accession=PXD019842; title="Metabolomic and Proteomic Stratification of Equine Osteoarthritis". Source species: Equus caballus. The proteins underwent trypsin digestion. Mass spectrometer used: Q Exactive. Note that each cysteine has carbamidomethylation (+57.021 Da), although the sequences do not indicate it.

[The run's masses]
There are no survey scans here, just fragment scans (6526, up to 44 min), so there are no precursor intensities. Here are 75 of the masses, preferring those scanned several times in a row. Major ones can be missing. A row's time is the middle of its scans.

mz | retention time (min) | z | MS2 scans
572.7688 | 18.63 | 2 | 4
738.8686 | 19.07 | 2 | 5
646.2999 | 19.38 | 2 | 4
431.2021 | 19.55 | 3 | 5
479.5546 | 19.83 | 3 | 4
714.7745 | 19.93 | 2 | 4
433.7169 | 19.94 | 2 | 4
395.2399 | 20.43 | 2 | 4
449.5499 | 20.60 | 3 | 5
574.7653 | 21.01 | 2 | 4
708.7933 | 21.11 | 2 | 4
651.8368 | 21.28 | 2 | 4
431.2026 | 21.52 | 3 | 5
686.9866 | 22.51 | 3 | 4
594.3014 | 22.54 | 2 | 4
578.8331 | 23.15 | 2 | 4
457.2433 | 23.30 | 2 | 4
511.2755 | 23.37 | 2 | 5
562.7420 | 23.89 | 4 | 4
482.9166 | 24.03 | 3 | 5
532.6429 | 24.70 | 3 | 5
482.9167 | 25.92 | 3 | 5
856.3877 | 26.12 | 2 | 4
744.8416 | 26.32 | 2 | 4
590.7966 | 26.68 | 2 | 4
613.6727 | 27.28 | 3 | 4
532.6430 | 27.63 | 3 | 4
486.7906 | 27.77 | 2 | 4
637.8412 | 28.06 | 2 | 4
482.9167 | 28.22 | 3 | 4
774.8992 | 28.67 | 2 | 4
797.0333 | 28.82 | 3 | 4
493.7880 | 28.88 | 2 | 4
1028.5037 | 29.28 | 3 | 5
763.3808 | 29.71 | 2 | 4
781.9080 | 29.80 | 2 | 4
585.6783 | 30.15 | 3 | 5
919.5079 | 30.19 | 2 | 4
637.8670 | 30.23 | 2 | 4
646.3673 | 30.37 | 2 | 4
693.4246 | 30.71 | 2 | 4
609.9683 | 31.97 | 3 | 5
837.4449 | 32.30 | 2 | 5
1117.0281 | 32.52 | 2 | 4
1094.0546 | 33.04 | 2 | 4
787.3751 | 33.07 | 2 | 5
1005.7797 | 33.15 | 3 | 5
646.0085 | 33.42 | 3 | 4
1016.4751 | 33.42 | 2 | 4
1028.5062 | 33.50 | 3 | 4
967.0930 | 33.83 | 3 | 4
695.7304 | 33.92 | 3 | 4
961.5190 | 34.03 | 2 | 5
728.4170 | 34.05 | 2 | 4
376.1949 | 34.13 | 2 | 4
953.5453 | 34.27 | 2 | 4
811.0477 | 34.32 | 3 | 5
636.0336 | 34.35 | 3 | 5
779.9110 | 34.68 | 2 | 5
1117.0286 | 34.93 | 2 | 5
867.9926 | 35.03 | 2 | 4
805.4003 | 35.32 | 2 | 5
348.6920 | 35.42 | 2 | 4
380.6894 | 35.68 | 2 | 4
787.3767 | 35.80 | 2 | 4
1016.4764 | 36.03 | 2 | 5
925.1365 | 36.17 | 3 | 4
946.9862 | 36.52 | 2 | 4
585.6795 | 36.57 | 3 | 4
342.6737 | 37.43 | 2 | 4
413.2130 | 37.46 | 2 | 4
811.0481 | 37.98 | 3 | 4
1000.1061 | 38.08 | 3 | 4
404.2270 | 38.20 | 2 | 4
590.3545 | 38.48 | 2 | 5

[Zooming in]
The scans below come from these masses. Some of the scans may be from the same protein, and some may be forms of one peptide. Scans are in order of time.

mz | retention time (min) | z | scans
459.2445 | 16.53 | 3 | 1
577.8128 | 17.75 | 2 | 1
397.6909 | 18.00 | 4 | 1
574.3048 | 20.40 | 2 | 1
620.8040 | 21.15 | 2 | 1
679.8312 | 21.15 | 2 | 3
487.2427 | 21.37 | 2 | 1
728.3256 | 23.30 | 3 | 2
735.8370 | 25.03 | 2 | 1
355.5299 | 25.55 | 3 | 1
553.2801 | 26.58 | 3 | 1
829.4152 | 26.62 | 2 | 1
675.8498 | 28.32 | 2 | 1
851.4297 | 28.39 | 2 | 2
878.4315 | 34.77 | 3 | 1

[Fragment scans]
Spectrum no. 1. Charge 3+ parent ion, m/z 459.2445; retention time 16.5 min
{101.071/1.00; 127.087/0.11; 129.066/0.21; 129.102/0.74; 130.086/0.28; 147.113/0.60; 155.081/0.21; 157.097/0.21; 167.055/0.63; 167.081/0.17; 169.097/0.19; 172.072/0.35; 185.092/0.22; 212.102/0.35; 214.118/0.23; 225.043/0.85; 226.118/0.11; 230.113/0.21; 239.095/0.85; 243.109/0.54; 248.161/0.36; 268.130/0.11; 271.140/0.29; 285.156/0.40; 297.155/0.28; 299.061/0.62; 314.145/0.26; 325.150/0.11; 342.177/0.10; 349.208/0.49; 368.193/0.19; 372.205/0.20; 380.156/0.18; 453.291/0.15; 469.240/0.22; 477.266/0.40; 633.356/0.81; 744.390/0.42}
Annotation:
147.113: y1
248.161: y2
349.208: y3
477.266: y4
633.356: y6
214.118: b2
271.140: b3
342.177: b4
129.102: y1-H2O
130.086: y1-NH3
744.390: y7-NH3
372.205: y7-H2O(2+)
325.150: b4-NH3
243.109: int. NGA
285.156: int. QGV
314.145: int. NGAA
101.071: imm(Q)
Proposed peptide: VNGAATTQGVQTTK (high, 99%)
Source protein: Immmunoglobulin lambda light chain variable region (IGL, A0A0A1E981)

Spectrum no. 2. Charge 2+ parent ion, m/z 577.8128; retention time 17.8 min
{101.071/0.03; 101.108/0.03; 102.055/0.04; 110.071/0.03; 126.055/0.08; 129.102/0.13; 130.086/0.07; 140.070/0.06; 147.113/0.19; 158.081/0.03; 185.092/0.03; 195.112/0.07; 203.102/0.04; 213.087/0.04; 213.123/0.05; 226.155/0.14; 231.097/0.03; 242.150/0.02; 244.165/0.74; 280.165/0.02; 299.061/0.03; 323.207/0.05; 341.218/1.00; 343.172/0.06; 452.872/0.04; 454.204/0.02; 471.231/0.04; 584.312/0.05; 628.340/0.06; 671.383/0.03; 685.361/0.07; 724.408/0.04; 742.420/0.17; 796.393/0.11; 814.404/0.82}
Annotation:
147.113: y1
244.165: y2
341.218: y3
231.097: b2
628.340: b5
814.404: b7
129.102: y1-H2O
130.086: y1-NH3
226.155: y2-H2O
323.207: y3-H2O
213.087: b2-H2O
796.393: b7-H2O
102.055: a1
203.102: a2
195.112: int. PP
242.150: int. LQ
343.172: int. RAD
471.231: int. QRAD
101.071: imm(Q)
101.108: imm(K)
Proposed peptide: ETLQRADPPK (high, 99%)
Source protein: Putative classical MHC class I antigen (Q860N9)

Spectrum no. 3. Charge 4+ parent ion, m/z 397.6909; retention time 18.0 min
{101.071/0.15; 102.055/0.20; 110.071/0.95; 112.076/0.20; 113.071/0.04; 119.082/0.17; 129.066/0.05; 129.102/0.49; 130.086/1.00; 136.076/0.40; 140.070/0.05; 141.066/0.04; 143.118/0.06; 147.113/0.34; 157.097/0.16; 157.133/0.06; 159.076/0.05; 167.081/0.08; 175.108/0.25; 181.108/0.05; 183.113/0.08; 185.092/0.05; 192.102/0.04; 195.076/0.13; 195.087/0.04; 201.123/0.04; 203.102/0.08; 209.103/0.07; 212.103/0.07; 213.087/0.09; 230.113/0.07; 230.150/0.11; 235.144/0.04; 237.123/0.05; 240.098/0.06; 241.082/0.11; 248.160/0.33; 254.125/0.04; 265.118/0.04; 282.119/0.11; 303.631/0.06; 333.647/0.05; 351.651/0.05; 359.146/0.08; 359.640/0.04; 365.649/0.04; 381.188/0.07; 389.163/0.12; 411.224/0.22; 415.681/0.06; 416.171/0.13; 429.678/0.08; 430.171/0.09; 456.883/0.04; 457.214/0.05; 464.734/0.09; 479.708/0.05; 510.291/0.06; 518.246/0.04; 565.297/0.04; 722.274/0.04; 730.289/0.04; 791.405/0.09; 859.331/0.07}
Annotation:
147.113: y1
248.160: y2
411.224: y3
510.291: y4
791.405: y7
464.734: y8(2+)
203.102: b2
129.102: y1-H2O
130.086: y1-NH3
230.150: y2-H2O
185.092: b2-H2O
175.108: a2
181.108: int. AH-CO
195.087: int. HG
209.103: int. AH
212.103: int. TQ-H2O
230.113: int. TQ
237.123: int. YT-CO
265.118: int. YT
282.119: int. HGS
381.188: int. GSHV
101.071: imm(Q)
102.055: imm(E)
110.071: imm(H)
136.076: imm(Y)
Proposed peptide: TTQEEAHGSHVYTK (high, 99%)
Source protein: Alpha-2-macroglobulin (A2M, F6QAD8)

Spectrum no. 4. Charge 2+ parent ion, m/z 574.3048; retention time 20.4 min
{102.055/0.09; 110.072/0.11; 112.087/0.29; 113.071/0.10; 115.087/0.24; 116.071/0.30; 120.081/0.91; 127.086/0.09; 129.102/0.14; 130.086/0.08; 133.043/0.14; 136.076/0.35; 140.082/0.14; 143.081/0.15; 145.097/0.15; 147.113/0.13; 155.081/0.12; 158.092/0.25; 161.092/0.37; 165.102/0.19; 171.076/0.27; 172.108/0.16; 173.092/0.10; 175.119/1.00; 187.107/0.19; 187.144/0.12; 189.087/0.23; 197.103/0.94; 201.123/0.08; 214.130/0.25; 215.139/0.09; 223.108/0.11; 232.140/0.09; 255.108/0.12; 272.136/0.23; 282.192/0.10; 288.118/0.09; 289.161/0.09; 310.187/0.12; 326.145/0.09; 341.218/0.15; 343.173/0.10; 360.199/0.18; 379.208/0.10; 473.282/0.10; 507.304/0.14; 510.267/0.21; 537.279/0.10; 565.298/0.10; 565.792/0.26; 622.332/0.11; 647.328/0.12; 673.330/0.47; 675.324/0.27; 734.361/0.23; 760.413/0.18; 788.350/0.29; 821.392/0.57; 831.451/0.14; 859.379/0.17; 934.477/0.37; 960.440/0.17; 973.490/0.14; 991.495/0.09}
Annotation:
175.119: y1
289.161: y2
360.199: y3
473.282: y4
734.361: y6
821.392: y7
934.477: y8
214.130: b2
675.324: b6
973.490: b9
158.092: y1-NH3
272.136: y2-NH3
343.173: y3-NH3
537.279: y9-NH3(2+)
197.103: b2-NH3
310.187: b3-NH3
647.328: a6
565.298: precursor-H2O(2+)
565.792: precursor-NH3(2+)
112.087: imm(R-NH3)
133.043: imm(C(cam))
Proposed peptide: GRISCTIANR (high, 99%)
Source protein: Fibronectin (FN1, Q28377)

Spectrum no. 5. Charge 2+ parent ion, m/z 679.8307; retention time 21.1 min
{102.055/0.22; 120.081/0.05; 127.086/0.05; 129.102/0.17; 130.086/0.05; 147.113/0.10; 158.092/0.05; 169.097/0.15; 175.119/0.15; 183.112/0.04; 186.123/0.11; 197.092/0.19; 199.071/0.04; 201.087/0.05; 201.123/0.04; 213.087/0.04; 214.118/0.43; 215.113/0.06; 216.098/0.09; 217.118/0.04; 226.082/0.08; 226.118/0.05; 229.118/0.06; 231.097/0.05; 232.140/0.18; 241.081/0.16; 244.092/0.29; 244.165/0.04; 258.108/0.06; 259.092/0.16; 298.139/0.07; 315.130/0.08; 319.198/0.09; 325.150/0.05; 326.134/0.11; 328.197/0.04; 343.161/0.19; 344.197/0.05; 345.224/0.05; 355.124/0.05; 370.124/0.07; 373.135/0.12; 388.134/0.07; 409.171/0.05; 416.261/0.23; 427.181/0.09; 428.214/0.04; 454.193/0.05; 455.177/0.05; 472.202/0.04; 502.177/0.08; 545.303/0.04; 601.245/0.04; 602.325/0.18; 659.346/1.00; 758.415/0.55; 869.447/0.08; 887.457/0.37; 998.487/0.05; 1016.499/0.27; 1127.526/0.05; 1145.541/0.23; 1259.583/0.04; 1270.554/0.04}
Annotation:
175.119: y1
232.140: y2
345.224: y3
416.261: y4
545.303: y5
602.325: y6
659.346: y7
758.415: y8
887.457: y9
1016.499: y10
1145.541: y11
1259.583: y12
214.118: b2
343.161: b3
472.202: b4
601.245: b5
1127.526: b11
158.092: y1-NH3
215.113: y2-NH3
328.197: y3-NH3
869.447: y9-H2O
998.487: y10-H2O
197.092: b2-NH3
325.150: b3-H2O
326.134: b3-NH3
454.193: b4-H2O
455.177: b4-NH3
186.123: a2
201.087: int. EA
201.123: int. EV-CO
216.098: int. NE-CO
226.082: int. NE-H2O
229.118: int. EV
231.097: int. EE-CO
241.081: int. EE-H2O
244.092: int. NE
258.108: int. GEA
259.092: int. EE
315.130: int. GGEA
355.124: int. NEE-H2O
370.124: int. EEE-H2O
373.135: int. NEE
388.134: int. EEE
502.177: int. NEEE
102.055: imm(E)
Proposed peptide: VNEEEVGGEALGR (high, 99%)
Source protein: Hemoglobin subunit beta (HBB, P02062) (or a close relative)

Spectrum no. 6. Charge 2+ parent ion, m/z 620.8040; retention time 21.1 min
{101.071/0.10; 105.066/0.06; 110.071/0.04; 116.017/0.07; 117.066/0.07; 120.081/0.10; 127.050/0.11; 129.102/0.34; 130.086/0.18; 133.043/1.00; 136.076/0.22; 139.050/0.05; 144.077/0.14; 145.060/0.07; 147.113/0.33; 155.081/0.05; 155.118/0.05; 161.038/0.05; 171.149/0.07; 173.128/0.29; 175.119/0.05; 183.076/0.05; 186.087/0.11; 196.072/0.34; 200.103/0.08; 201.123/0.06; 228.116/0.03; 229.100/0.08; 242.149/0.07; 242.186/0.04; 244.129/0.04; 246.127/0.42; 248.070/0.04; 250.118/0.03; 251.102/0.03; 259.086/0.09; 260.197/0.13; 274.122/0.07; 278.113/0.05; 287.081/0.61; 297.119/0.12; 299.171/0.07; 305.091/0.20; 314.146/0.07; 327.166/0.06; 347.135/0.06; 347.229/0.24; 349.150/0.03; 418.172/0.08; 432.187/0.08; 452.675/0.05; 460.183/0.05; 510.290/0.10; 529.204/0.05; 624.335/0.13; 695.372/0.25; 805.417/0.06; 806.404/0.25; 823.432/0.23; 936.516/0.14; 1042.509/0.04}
Annotation:
147.113: y1
260.197: y2
347.229: y3
510.290: y4
624.335: y5
695.372: y6
823.432: y7
936.516: y8
145.060: b2
305.091: b3
418.172: b4
129.102: y1-H2O
130.086: y1-NH3
242.186: y2-H2O
805.417: y7-H2O
806.404: y7-NH3
127.050: b2-H2O
287.081: b3-H2O
529.204: b5-NH3
117.066: a2
173.128: int. SL-CO
186.087: int. AN
200.103: int. QA
201.123: int. SL
242.149: int. IQ
246.127: int. CI-CO
248.070: int. SC
250.118: int. NY-CO
251.102: int. YS
274.122: int. CI
278.113: int. NY
314.146: int. QAN
349.150: int. ANY
101.071: imm(Q)
133.043: imm(C(cam))
136.076: imm(Y)
Proposed peptide: GSCIQANYSLK (high, 99%)
Source protein: Apolipoprotein D (APOD, A0A9L0SZP4)

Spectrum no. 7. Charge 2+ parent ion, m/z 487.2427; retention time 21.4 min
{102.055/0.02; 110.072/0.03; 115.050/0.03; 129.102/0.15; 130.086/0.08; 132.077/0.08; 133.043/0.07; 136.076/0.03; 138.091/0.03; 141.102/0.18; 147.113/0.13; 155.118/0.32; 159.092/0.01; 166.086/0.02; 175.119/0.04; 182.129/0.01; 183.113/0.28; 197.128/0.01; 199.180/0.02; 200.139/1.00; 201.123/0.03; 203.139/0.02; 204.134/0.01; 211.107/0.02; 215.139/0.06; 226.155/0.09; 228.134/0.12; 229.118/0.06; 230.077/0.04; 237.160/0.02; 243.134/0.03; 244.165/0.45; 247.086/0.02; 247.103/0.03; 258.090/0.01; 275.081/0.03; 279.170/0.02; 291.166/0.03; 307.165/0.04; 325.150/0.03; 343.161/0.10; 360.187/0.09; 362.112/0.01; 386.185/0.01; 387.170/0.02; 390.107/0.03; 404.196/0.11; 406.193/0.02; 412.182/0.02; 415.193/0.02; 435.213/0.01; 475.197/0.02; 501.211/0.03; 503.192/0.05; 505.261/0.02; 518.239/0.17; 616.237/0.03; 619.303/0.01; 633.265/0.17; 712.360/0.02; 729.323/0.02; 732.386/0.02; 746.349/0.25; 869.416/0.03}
Annotation:
147.113: y1
244.165: y2
404.196: y3
518.239: y4
633.265: y5
746.349: y6
228.134: b2
129.102: y1-H2O
130.086: y1-NH3
226.155: y2-H2O
386.185: y3-H2O
387.170: y3-NH3
501.211: y4-NH3
616.237: y5-NH3
729.323: y6-NH3
211.107: b2-NH3
200.139: a2
201.123: int. LD-CO
229.118: int. LD
230.077: int. DN
247.086: int. NC-CO
258.090: int. CP
275.081: int. NC
343.161: int. LDN
390.107: int. DNC
503.192: int. LDNC
133.043: imm(C(cam))
Proposed peptide: NILDNCPK (high, 99%)
Source protein: Thrombospondin-4 (THBS4, F7E0P3)

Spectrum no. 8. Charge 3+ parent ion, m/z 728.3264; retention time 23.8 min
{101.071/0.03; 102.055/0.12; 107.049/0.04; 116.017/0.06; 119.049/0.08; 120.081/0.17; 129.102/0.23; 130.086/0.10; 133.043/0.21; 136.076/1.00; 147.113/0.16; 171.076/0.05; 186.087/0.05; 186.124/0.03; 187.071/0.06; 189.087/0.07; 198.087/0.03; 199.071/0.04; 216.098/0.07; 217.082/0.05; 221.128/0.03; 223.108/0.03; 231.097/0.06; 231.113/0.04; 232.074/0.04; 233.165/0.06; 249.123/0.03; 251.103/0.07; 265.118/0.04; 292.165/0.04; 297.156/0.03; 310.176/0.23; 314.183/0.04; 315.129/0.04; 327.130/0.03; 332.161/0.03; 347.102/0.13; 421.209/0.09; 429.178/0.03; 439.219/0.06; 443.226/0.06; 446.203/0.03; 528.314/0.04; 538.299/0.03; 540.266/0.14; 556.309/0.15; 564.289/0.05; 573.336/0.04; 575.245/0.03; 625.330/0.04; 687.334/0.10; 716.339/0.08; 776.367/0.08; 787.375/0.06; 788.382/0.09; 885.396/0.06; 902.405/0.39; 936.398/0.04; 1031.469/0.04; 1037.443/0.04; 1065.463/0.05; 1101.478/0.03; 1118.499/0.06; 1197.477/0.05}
Annotation:
147.113: y1
310.176: y2
439.219: y3
540.266: y4
687.334: y5
788.382: y6
1031.469: y8
1118.499: y9
186.124: b2
314.183: b3
443.226: b4
556.309: b5
716.339: b6
787.375: b7
902.405: b8
1065.463: b9
129.102: y1-H2O
130.086: y1-NH3
292.165: y2-H2O
421.209: y3-H2O
885.396: y7-NH3
1101.478: y9-NH3
297.156: b3-NH3
538.299: b5-H2O
528.314: a5
186.087: int. GQ
187.071: int. AD
189.087: int. SE-CO
198.087: int. NT-H2O
199.071: int. SE-H2O
216.098: int. NT
217.082: int. SE
221.128: int. TF-CO
223.108: int. YS-CO
231.097: int. TE
231.113: int. TF-H2O
232.074: int. CA
249.123: int. TF
251.103: int. YS
315.129: int. GQE
347.102: int. CAD
101.071: imm(Q)
102.055: imm(E)
120.081: imm(F)
133.043: imm(C(cam))
136.076: imm(Y)
Proposed peptide: KGQELCADYSENTFTEYK (high, 99%)
Source protein: Vitamin D-binding protein (GC, F6T0P6)

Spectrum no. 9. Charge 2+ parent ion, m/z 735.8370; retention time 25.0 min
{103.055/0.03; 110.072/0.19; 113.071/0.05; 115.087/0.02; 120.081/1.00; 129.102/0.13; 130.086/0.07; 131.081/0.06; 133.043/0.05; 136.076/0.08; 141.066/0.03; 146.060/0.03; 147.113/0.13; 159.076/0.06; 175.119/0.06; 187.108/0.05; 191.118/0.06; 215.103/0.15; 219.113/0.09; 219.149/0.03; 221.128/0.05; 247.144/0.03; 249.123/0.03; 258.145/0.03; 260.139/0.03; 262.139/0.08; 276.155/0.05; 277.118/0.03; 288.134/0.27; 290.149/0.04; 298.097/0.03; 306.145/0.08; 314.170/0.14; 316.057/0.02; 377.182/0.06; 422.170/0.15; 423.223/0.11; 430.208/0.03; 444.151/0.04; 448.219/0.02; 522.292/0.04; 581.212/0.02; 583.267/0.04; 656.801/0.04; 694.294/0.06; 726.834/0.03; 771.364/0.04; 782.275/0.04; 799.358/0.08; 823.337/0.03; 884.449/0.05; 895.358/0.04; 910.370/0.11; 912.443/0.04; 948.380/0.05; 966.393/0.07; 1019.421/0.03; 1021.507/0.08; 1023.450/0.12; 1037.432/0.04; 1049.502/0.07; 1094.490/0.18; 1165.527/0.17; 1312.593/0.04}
Annotation:
147.113: y1
262.139: y2
422.170: y3
823.337: y6
910.370: y7
1023.450: y8
1094.490: y9
1165.527: y10
583.267: y10(2+)
1312.593: y11
656.801: y11(2+)
159.076: b2
306.145: b3
377.182: b4
448.219: b5
799.358: b8
912.443: b9
1049.502: b10
129.102: y1-H2O
130.086: y1-NH3
141.066: b2-H2O
288.134: b3-H2O
430.208: b5-H2O
131.081: a2
771.364: a8
884.449: a9
1021.507: a10
726.834: precursor-H2O(2+)
191.118: int. FA-CO
219.113: int. FA
221.128: int. TF-CO
249.123: int. TF
290.149: int. FAA
298.097: int. HC
110.072: imm(H)
120.081: imm(F)
133.043: imm(C(cam))
Proposed peptide: GTFAALSELHCDK with a sodium ion in place of a proton (+21.982 Da) (unlocalised) (fairly high, 90%)
Source protein: Hemoglobin subunit beta (HBB, P02062) (or a close relative)

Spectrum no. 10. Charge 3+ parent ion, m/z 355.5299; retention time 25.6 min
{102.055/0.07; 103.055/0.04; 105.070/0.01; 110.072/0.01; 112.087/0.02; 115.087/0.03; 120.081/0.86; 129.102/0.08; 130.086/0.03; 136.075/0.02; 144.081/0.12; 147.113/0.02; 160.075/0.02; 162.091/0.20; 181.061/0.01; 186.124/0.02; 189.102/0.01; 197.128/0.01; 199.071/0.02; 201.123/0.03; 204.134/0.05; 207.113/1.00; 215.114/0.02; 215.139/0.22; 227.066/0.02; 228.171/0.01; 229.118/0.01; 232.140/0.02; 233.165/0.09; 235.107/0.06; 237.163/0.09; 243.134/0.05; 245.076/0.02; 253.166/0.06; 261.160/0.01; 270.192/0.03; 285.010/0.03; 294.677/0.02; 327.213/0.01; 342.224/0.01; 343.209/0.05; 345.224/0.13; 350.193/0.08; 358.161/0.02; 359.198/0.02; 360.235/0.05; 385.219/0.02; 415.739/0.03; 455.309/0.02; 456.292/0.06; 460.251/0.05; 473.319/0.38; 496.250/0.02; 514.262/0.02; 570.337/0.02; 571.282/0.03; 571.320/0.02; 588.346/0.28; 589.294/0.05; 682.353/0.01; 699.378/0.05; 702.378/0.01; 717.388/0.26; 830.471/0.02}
Annotation:
147.113: y1
204.134: y2
360.235: y3
473.319: y4
237.163: y4(2+)
588.346: y5
294.677: y5(2+)
717.388: y6
359.198: y6(2+)
830.471: y7
415.739: y7(2+)
235.107: b2
129.102: y1-H2O
130.086: y1-NH3
186.124: y2-H2O
342.224: y3-H2O
343.209: y3-NH3
455.309: y4-H2O
456.292: y4-NH3
570.337: y5-H2O
571.320: y5-NH3
699.378: y6-H2O
350.193: y6-H2O(2+)
207.113: a2
201.123: int. DL-CO
215.139: int. LE-CO
227.066: int. ED-H2O
229.118: int. DL
233.165: int. FL-CO
243.134: int. LE
245.076: int. ED
261.160: int. FL
270.192: int. LR
327.213: int. LRG
358.161: int. LED
385.219: int. DLR
514.262: int. EDLR
102.055: imm(E)
112.087: imm(R-NH3)
120.081: imm(F)
Proposed peptide: SFLEDLRGK (high, 99%)
Source protein: BPI fold containing family A member 2 (BPIFA2, F7DU87)

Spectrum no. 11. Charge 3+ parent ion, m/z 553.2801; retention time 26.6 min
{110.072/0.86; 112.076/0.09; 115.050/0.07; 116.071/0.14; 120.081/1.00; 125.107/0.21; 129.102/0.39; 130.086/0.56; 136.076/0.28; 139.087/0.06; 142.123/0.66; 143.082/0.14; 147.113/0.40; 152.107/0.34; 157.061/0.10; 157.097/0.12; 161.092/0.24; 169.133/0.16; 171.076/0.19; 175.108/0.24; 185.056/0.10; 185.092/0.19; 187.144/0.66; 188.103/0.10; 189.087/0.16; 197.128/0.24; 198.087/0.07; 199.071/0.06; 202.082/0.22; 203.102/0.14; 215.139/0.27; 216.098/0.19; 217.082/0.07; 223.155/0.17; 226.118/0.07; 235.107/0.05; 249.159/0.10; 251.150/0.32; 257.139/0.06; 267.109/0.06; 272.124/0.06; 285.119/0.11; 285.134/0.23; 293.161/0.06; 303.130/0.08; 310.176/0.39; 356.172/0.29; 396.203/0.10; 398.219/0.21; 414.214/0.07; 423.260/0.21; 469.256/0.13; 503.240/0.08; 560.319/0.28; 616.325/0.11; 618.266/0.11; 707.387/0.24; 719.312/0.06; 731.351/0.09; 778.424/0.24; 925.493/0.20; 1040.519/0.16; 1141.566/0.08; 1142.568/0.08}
Annotation:
147.113: y1
310.176: y2
423.260: y3
560.319: y4
707.387: y5
778.424: y6
925.493: y7
1040.519: y8
1141.566: y9
215.139: b2
129.102: y1-H2O
130.086: y1-NH3
197.128: b2-H2O
187.144: a2
161.092: int. TS-CO
171.076: int. TS-H2O
175.108: int. TT-CO
185.092: int. TT-H2O
188.103: int. NT-CO
189.087: int. TS
198.087: int. NT-H2O
199.071: int. TD-H2O
202.082: int. SN
203.102: int. TT
216.098: int. NT
217.082: int. TD
223.155: int. HL-CO
251.150: int. HL
257.139: int. FH-CO
285.119: int. TSN-H2O
285.134: int. FH
303.130: int. TSN
356.172: int. AFH
398.219: int. FHL
414.214: int. HLY
469.256: int. AFHL
503.240: int. FAFH
110.072: imm(H)
120.081: imm(F)
136.076: imm(Y)
1142.568: y9 13C
Proposed peptide: LTTSNTDFAFHLYK (high, 99%)
Source protein: Serpin family A member 3 (SERPINA3, F6ZLR1)

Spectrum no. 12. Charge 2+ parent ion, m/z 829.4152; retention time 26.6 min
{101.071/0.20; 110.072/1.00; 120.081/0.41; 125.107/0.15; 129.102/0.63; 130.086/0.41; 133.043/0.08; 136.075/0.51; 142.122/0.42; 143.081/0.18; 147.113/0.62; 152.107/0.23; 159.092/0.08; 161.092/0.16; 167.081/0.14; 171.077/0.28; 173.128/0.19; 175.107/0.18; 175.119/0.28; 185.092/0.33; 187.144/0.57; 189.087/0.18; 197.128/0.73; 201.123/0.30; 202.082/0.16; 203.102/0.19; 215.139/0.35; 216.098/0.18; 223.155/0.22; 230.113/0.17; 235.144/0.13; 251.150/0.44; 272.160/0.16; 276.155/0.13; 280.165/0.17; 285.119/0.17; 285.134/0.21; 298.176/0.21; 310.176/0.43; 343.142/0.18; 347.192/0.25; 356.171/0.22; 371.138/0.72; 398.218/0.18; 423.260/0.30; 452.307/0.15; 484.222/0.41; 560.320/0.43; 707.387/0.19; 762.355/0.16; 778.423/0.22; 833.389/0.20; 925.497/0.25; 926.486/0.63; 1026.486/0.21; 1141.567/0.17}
The same neutral mass as scan 11, at another charge and at about the same time. The peaks in common include scan 11's y1, y2, y3, y4, y5, y6, y7 and y9.
Annotation:
147.113: y1
310.176: y2
423.260: y3
560.320: y4
707.387: y5
778.423: y6
925.497: y7
1141.567: y9
215.139: b2
129.102: y1-H2O
130.086: y1-NH3
197.128: b2-H2O
298.176: b3-H2O
187.144: a2
161.092: int. TS-CO
171.077: int. TS-H2O
175.107: int. TT-CO
185.092: int. TT-H2O
189.087: int. TS
202.082: int. SN
203.102: int. TT
216.098: int. NT
223.155: int. HL-CO
251.150: int. HL
285.134: int. FH
356.171: int. AFH
398.218: int. FHL
110.072: imm(H)
120.081: imm(F)
136.075: imm(Y)
Proposed peptide: LTTSNTDFAFHLYK (high, 99%)
Source protein: Serpin family A member 3 (SERPINA3, F6ZLR1)

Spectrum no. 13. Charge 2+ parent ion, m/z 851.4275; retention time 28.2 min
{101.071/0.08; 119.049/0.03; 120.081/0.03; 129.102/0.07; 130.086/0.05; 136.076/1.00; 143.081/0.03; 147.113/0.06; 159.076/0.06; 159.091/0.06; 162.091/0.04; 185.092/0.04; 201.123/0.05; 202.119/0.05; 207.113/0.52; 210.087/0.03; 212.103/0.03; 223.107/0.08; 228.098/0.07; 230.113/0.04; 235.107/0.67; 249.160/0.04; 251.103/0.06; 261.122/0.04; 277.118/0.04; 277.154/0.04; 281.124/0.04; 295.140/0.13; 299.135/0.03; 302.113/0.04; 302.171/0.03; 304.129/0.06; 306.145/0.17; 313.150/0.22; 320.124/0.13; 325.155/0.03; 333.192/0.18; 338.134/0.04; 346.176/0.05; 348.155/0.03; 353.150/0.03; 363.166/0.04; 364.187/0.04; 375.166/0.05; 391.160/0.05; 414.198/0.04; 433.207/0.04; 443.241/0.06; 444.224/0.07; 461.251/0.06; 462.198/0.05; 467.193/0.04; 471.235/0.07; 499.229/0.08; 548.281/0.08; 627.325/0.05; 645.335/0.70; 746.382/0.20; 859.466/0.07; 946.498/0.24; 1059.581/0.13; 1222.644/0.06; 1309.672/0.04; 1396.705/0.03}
Annotation:
147.113: y1
333.192: y2
461.251: y3
548.281: y4
645.335: y5
746.382: y6
859.466: y7
946.498: y8
1059.581: y9
1222.644: y10
1309.672: y11
1396.705: y12
235.107: b2
306.145: b3
129.102: y1-H2O
130.086: y1-NH3
443.241: y3-H2O
444.224: y3-NH3
627.325: y5-H2O
375.166: b4-H2O
462.198: b5-H2O
207.113: a2
143.081: int. AA
159.076: int. AS
185.092: int. PS
201.123: int. LS
212.103: int. AAS-H2O
223.107: int. SY-CO
230.113: int. AAS
249.160: int. YL-CO
251.103: int. SY
277.154: int. YL
295.140: int. PSQ-H2O
302.171: int. SLT
313.150: int. PSQ
320.124: int. SSY-H2O
338.134: int. SSY
346.176: int. SYL-H2O
364.187: int. SYL
414.198: int. TPSQ
499.229: int. PSQW
101.071: imm(Q)
136.076: imm(Y)
159.091: imm(W)
Proposed peptide: YAASSYLSLTPSQWK (high, 99%)
Source protein: Immmunoglobulin lambda light chain variable region (IGL, A0A0A1E981)

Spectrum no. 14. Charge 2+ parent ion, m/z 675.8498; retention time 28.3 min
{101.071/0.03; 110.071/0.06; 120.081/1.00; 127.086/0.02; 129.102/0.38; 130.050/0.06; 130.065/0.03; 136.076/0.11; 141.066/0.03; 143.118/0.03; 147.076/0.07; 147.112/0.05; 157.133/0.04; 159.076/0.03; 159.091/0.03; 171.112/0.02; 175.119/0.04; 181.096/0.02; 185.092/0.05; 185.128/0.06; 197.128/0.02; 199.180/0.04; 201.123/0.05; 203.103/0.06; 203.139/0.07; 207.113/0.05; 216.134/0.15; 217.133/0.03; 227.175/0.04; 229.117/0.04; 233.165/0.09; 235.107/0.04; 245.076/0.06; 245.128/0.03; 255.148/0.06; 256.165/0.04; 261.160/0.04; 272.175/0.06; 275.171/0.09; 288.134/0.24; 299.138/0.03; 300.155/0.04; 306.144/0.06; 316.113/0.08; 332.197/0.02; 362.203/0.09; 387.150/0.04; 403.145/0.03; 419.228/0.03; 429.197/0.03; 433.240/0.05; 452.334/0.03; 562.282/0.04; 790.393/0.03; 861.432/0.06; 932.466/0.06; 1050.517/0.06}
Annotation:
147.076: y1
275.171: y2
362.203: y3
433.240: y4
562.282: y5
790.393: y7
861.432: y8
932.466: y9
159.076: b2
306.144: b3
419.228: b4
130.050: y1-NH3
141.066: b2-H2O
288.134: b3-H2O
157.133: int. LA-CO
185.128: int. LA
201.123: int. ID-CO
207.113: int. SF-CO
216.134: int. SK
229.117: int. ID
233.165: int. FL-CO
235.107: int. SF
245.076: int. DE
256.165: int. LAA
261.160: int. FL
300.155: int. AID
316.113: int. DEA
332.197: int. FLA
403.145: int. DEAS
429.197: int. AIDE
101.071: imm(Q)
120.081: imm(F)
Proposed peptide: ASFLAAIDEASKQ (high, 99%)
Source protein: Apolipoprotein A-I (APOA1, A0A9L0RR06)

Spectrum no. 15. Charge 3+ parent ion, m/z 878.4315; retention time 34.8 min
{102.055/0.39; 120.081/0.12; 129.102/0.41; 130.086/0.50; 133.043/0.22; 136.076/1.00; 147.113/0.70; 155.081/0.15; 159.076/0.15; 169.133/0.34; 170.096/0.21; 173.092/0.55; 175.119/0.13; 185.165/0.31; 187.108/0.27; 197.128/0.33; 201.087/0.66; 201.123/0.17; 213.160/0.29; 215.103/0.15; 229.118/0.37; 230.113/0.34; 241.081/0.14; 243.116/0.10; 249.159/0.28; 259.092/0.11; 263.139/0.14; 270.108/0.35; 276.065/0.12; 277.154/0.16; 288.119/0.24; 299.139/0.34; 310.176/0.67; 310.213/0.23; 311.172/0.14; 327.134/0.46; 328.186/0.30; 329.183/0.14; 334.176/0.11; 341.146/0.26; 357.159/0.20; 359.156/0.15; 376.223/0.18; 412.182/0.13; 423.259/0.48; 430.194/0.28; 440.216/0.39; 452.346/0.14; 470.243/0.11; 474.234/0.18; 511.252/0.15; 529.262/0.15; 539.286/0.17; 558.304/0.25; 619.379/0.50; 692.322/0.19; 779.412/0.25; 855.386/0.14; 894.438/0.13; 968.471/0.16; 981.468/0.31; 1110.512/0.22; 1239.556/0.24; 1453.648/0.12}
Annotation:
147.113: y1
310.176: y2
423.259: y3
619.379: y5
779.412: y6
894.438: y7
981.468: y8
1110.512: y9
1239.556: y10
1453.648: y12
201.087: b2
288.119: b3
359.156: b4
430.194: b5
529.262: b6
692.322: b7
855.386: b8
968.471: b9
129.102: y1-H2O
130.086: y1-NH3
270.108: b3-H2O
341.146: b4-H2O
412.182: b5-H2O
511.252: b6-H2O
173.092: a2
159.076: int. SA
169.133: int. PV-CO
185.165: int. LV-CO
187.108: int. DV-CO
197.128: int. PV
201.123: int. LD-CO
213.160: int. LV
215.103: int. DV
229.118: int. LD
230.113: int. SAA
241.081: int. EE-H2O
249.159: int. YL-CO
259.092: int. EE
263.139: int. VY
276.065: int. DC
277.154: int. YL
299.139: int. YY-CO
310.213: int. PVL
327.134: int. YY
328.186: int. VLD
329.183: int. SAAV
334.176: int. AVY
357.159: int. CPV
376.223: int. YLV
440.216: int. YYL
470.243: int. CPVL
539.286: int. VYYL
102.055: imm(E)
133.043: imm(C(cam))
136.076: imm(Y)
Proposed peptide: AESAAVYYLVLDVEESDCPVLYK (high, 99%)
Source protein: Histidine-rich glycoprotein (hrg, A0A915VF08)

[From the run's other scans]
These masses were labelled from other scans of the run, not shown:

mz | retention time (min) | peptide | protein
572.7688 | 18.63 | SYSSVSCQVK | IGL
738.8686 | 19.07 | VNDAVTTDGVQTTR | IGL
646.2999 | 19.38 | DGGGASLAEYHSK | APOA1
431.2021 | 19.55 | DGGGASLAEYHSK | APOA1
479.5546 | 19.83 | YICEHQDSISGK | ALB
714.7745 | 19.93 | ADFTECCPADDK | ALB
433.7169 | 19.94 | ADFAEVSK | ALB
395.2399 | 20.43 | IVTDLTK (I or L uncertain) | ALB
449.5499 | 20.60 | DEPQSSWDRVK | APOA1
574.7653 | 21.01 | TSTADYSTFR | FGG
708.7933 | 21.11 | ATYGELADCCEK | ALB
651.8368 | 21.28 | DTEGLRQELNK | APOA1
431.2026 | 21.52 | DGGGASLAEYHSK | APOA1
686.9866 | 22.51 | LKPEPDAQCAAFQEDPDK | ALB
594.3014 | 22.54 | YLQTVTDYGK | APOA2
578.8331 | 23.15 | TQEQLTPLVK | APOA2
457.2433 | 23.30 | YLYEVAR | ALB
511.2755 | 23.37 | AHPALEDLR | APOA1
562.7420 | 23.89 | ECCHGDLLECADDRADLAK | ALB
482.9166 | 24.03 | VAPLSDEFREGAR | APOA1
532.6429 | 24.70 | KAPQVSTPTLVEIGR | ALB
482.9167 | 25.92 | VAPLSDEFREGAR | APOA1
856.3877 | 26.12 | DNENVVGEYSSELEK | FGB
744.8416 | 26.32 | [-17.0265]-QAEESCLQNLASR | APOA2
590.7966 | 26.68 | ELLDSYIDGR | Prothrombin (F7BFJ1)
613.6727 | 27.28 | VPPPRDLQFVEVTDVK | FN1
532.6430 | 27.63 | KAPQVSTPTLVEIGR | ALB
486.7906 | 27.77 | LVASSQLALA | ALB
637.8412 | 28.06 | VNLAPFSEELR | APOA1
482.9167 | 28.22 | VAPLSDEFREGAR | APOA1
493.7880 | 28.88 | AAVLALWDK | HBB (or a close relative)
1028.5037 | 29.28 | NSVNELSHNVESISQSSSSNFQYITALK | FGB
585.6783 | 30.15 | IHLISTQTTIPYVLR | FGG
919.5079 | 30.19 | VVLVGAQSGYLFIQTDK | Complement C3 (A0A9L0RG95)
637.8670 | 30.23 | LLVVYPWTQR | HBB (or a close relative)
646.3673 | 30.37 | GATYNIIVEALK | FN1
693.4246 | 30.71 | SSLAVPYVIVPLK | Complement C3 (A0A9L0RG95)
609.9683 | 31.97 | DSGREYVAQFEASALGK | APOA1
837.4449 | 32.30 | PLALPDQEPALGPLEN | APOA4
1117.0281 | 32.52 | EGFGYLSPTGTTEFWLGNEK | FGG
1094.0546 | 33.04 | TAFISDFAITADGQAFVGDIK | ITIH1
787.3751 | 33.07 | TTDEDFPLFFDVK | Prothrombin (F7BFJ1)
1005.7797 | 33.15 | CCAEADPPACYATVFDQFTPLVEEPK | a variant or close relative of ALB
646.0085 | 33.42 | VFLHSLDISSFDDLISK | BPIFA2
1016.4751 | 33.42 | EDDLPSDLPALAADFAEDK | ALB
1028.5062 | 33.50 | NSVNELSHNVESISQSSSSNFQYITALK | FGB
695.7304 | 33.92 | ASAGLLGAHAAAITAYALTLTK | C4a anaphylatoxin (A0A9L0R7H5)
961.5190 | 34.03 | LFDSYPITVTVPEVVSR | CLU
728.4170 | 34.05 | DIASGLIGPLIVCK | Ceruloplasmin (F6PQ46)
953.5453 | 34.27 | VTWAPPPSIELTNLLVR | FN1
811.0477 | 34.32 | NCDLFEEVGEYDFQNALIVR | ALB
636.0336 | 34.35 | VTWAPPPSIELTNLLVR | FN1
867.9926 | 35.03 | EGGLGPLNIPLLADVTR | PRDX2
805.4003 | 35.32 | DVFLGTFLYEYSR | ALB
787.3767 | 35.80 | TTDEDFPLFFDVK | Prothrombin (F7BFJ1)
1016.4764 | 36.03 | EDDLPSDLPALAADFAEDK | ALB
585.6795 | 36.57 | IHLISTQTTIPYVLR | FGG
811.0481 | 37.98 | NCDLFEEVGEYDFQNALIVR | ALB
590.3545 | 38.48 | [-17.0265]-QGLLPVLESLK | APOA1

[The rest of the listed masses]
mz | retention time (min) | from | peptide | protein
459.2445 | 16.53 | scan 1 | VNGAATTQGVQTTK | IGL
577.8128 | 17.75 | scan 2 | ETLQRADPPK | Putative classical MHC class I antigen (Q860N9)
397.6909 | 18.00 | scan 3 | TTQEEAHGSHVYTK | A2M
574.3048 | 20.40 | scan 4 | GRISCTIANR | FN1
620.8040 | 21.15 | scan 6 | GSCIQANYSLK | APOD
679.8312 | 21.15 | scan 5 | VNEEEVGGEALGR | HBB (or a close relative)
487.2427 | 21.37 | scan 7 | NILDNCPK | THBS4
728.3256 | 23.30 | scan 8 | KGQELCADYSENTFTEYK | Vitamin D-binding protein (F6T0P6)
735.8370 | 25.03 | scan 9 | GTFAALSELHCDK with a sodium ion in place of a proton (+21.982 Da); the site is not settled | HBB (or a close relative)
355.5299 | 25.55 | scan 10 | SFLEDLRGK | BPIFA2
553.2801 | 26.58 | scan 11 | LTTSNTDFAFHLYK | SERPINA3
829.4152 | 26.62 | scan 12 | LTTSNTDFAFHLYK | SERPINA3
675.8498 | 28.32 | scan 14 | ASFLAAIDEASKQ | APOA1
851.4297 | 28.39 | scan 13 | YAASSYLSLTPSQWK | IGL
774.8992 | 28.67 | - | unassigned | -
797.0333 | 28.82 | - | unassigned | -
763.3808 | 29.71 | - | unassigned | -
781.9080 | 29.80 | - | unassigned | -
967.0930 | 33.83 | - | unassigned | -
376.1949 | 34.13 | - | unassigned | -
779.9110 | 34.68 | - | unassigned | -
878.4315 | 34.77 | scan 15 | AESAAVYYLVLDVEESDCPVLYK | hrg
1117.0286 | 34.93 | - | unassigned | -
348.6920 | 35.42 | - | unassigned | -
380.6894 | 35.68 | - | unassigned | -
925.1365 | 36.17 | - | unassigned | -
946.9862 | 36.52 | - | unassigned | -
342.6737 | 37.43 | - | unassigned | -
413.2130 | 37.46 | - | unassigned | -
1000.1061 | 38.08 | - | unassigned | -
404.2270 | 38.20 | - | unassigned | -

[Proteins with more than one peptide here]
- Scans 1 and 13: 2 peptides of Immmunoglobulin lambda light chain variable region (IGL, A0A0A1E981). These scans cover residues 174-187 and 196-210 of its 225 residues.
- Scans 5 and 9: 2 peptides of Hemoglobin subunit beta (HBB, P02062). These scans cover residues 18-30 and 83-95 of its 146 residues.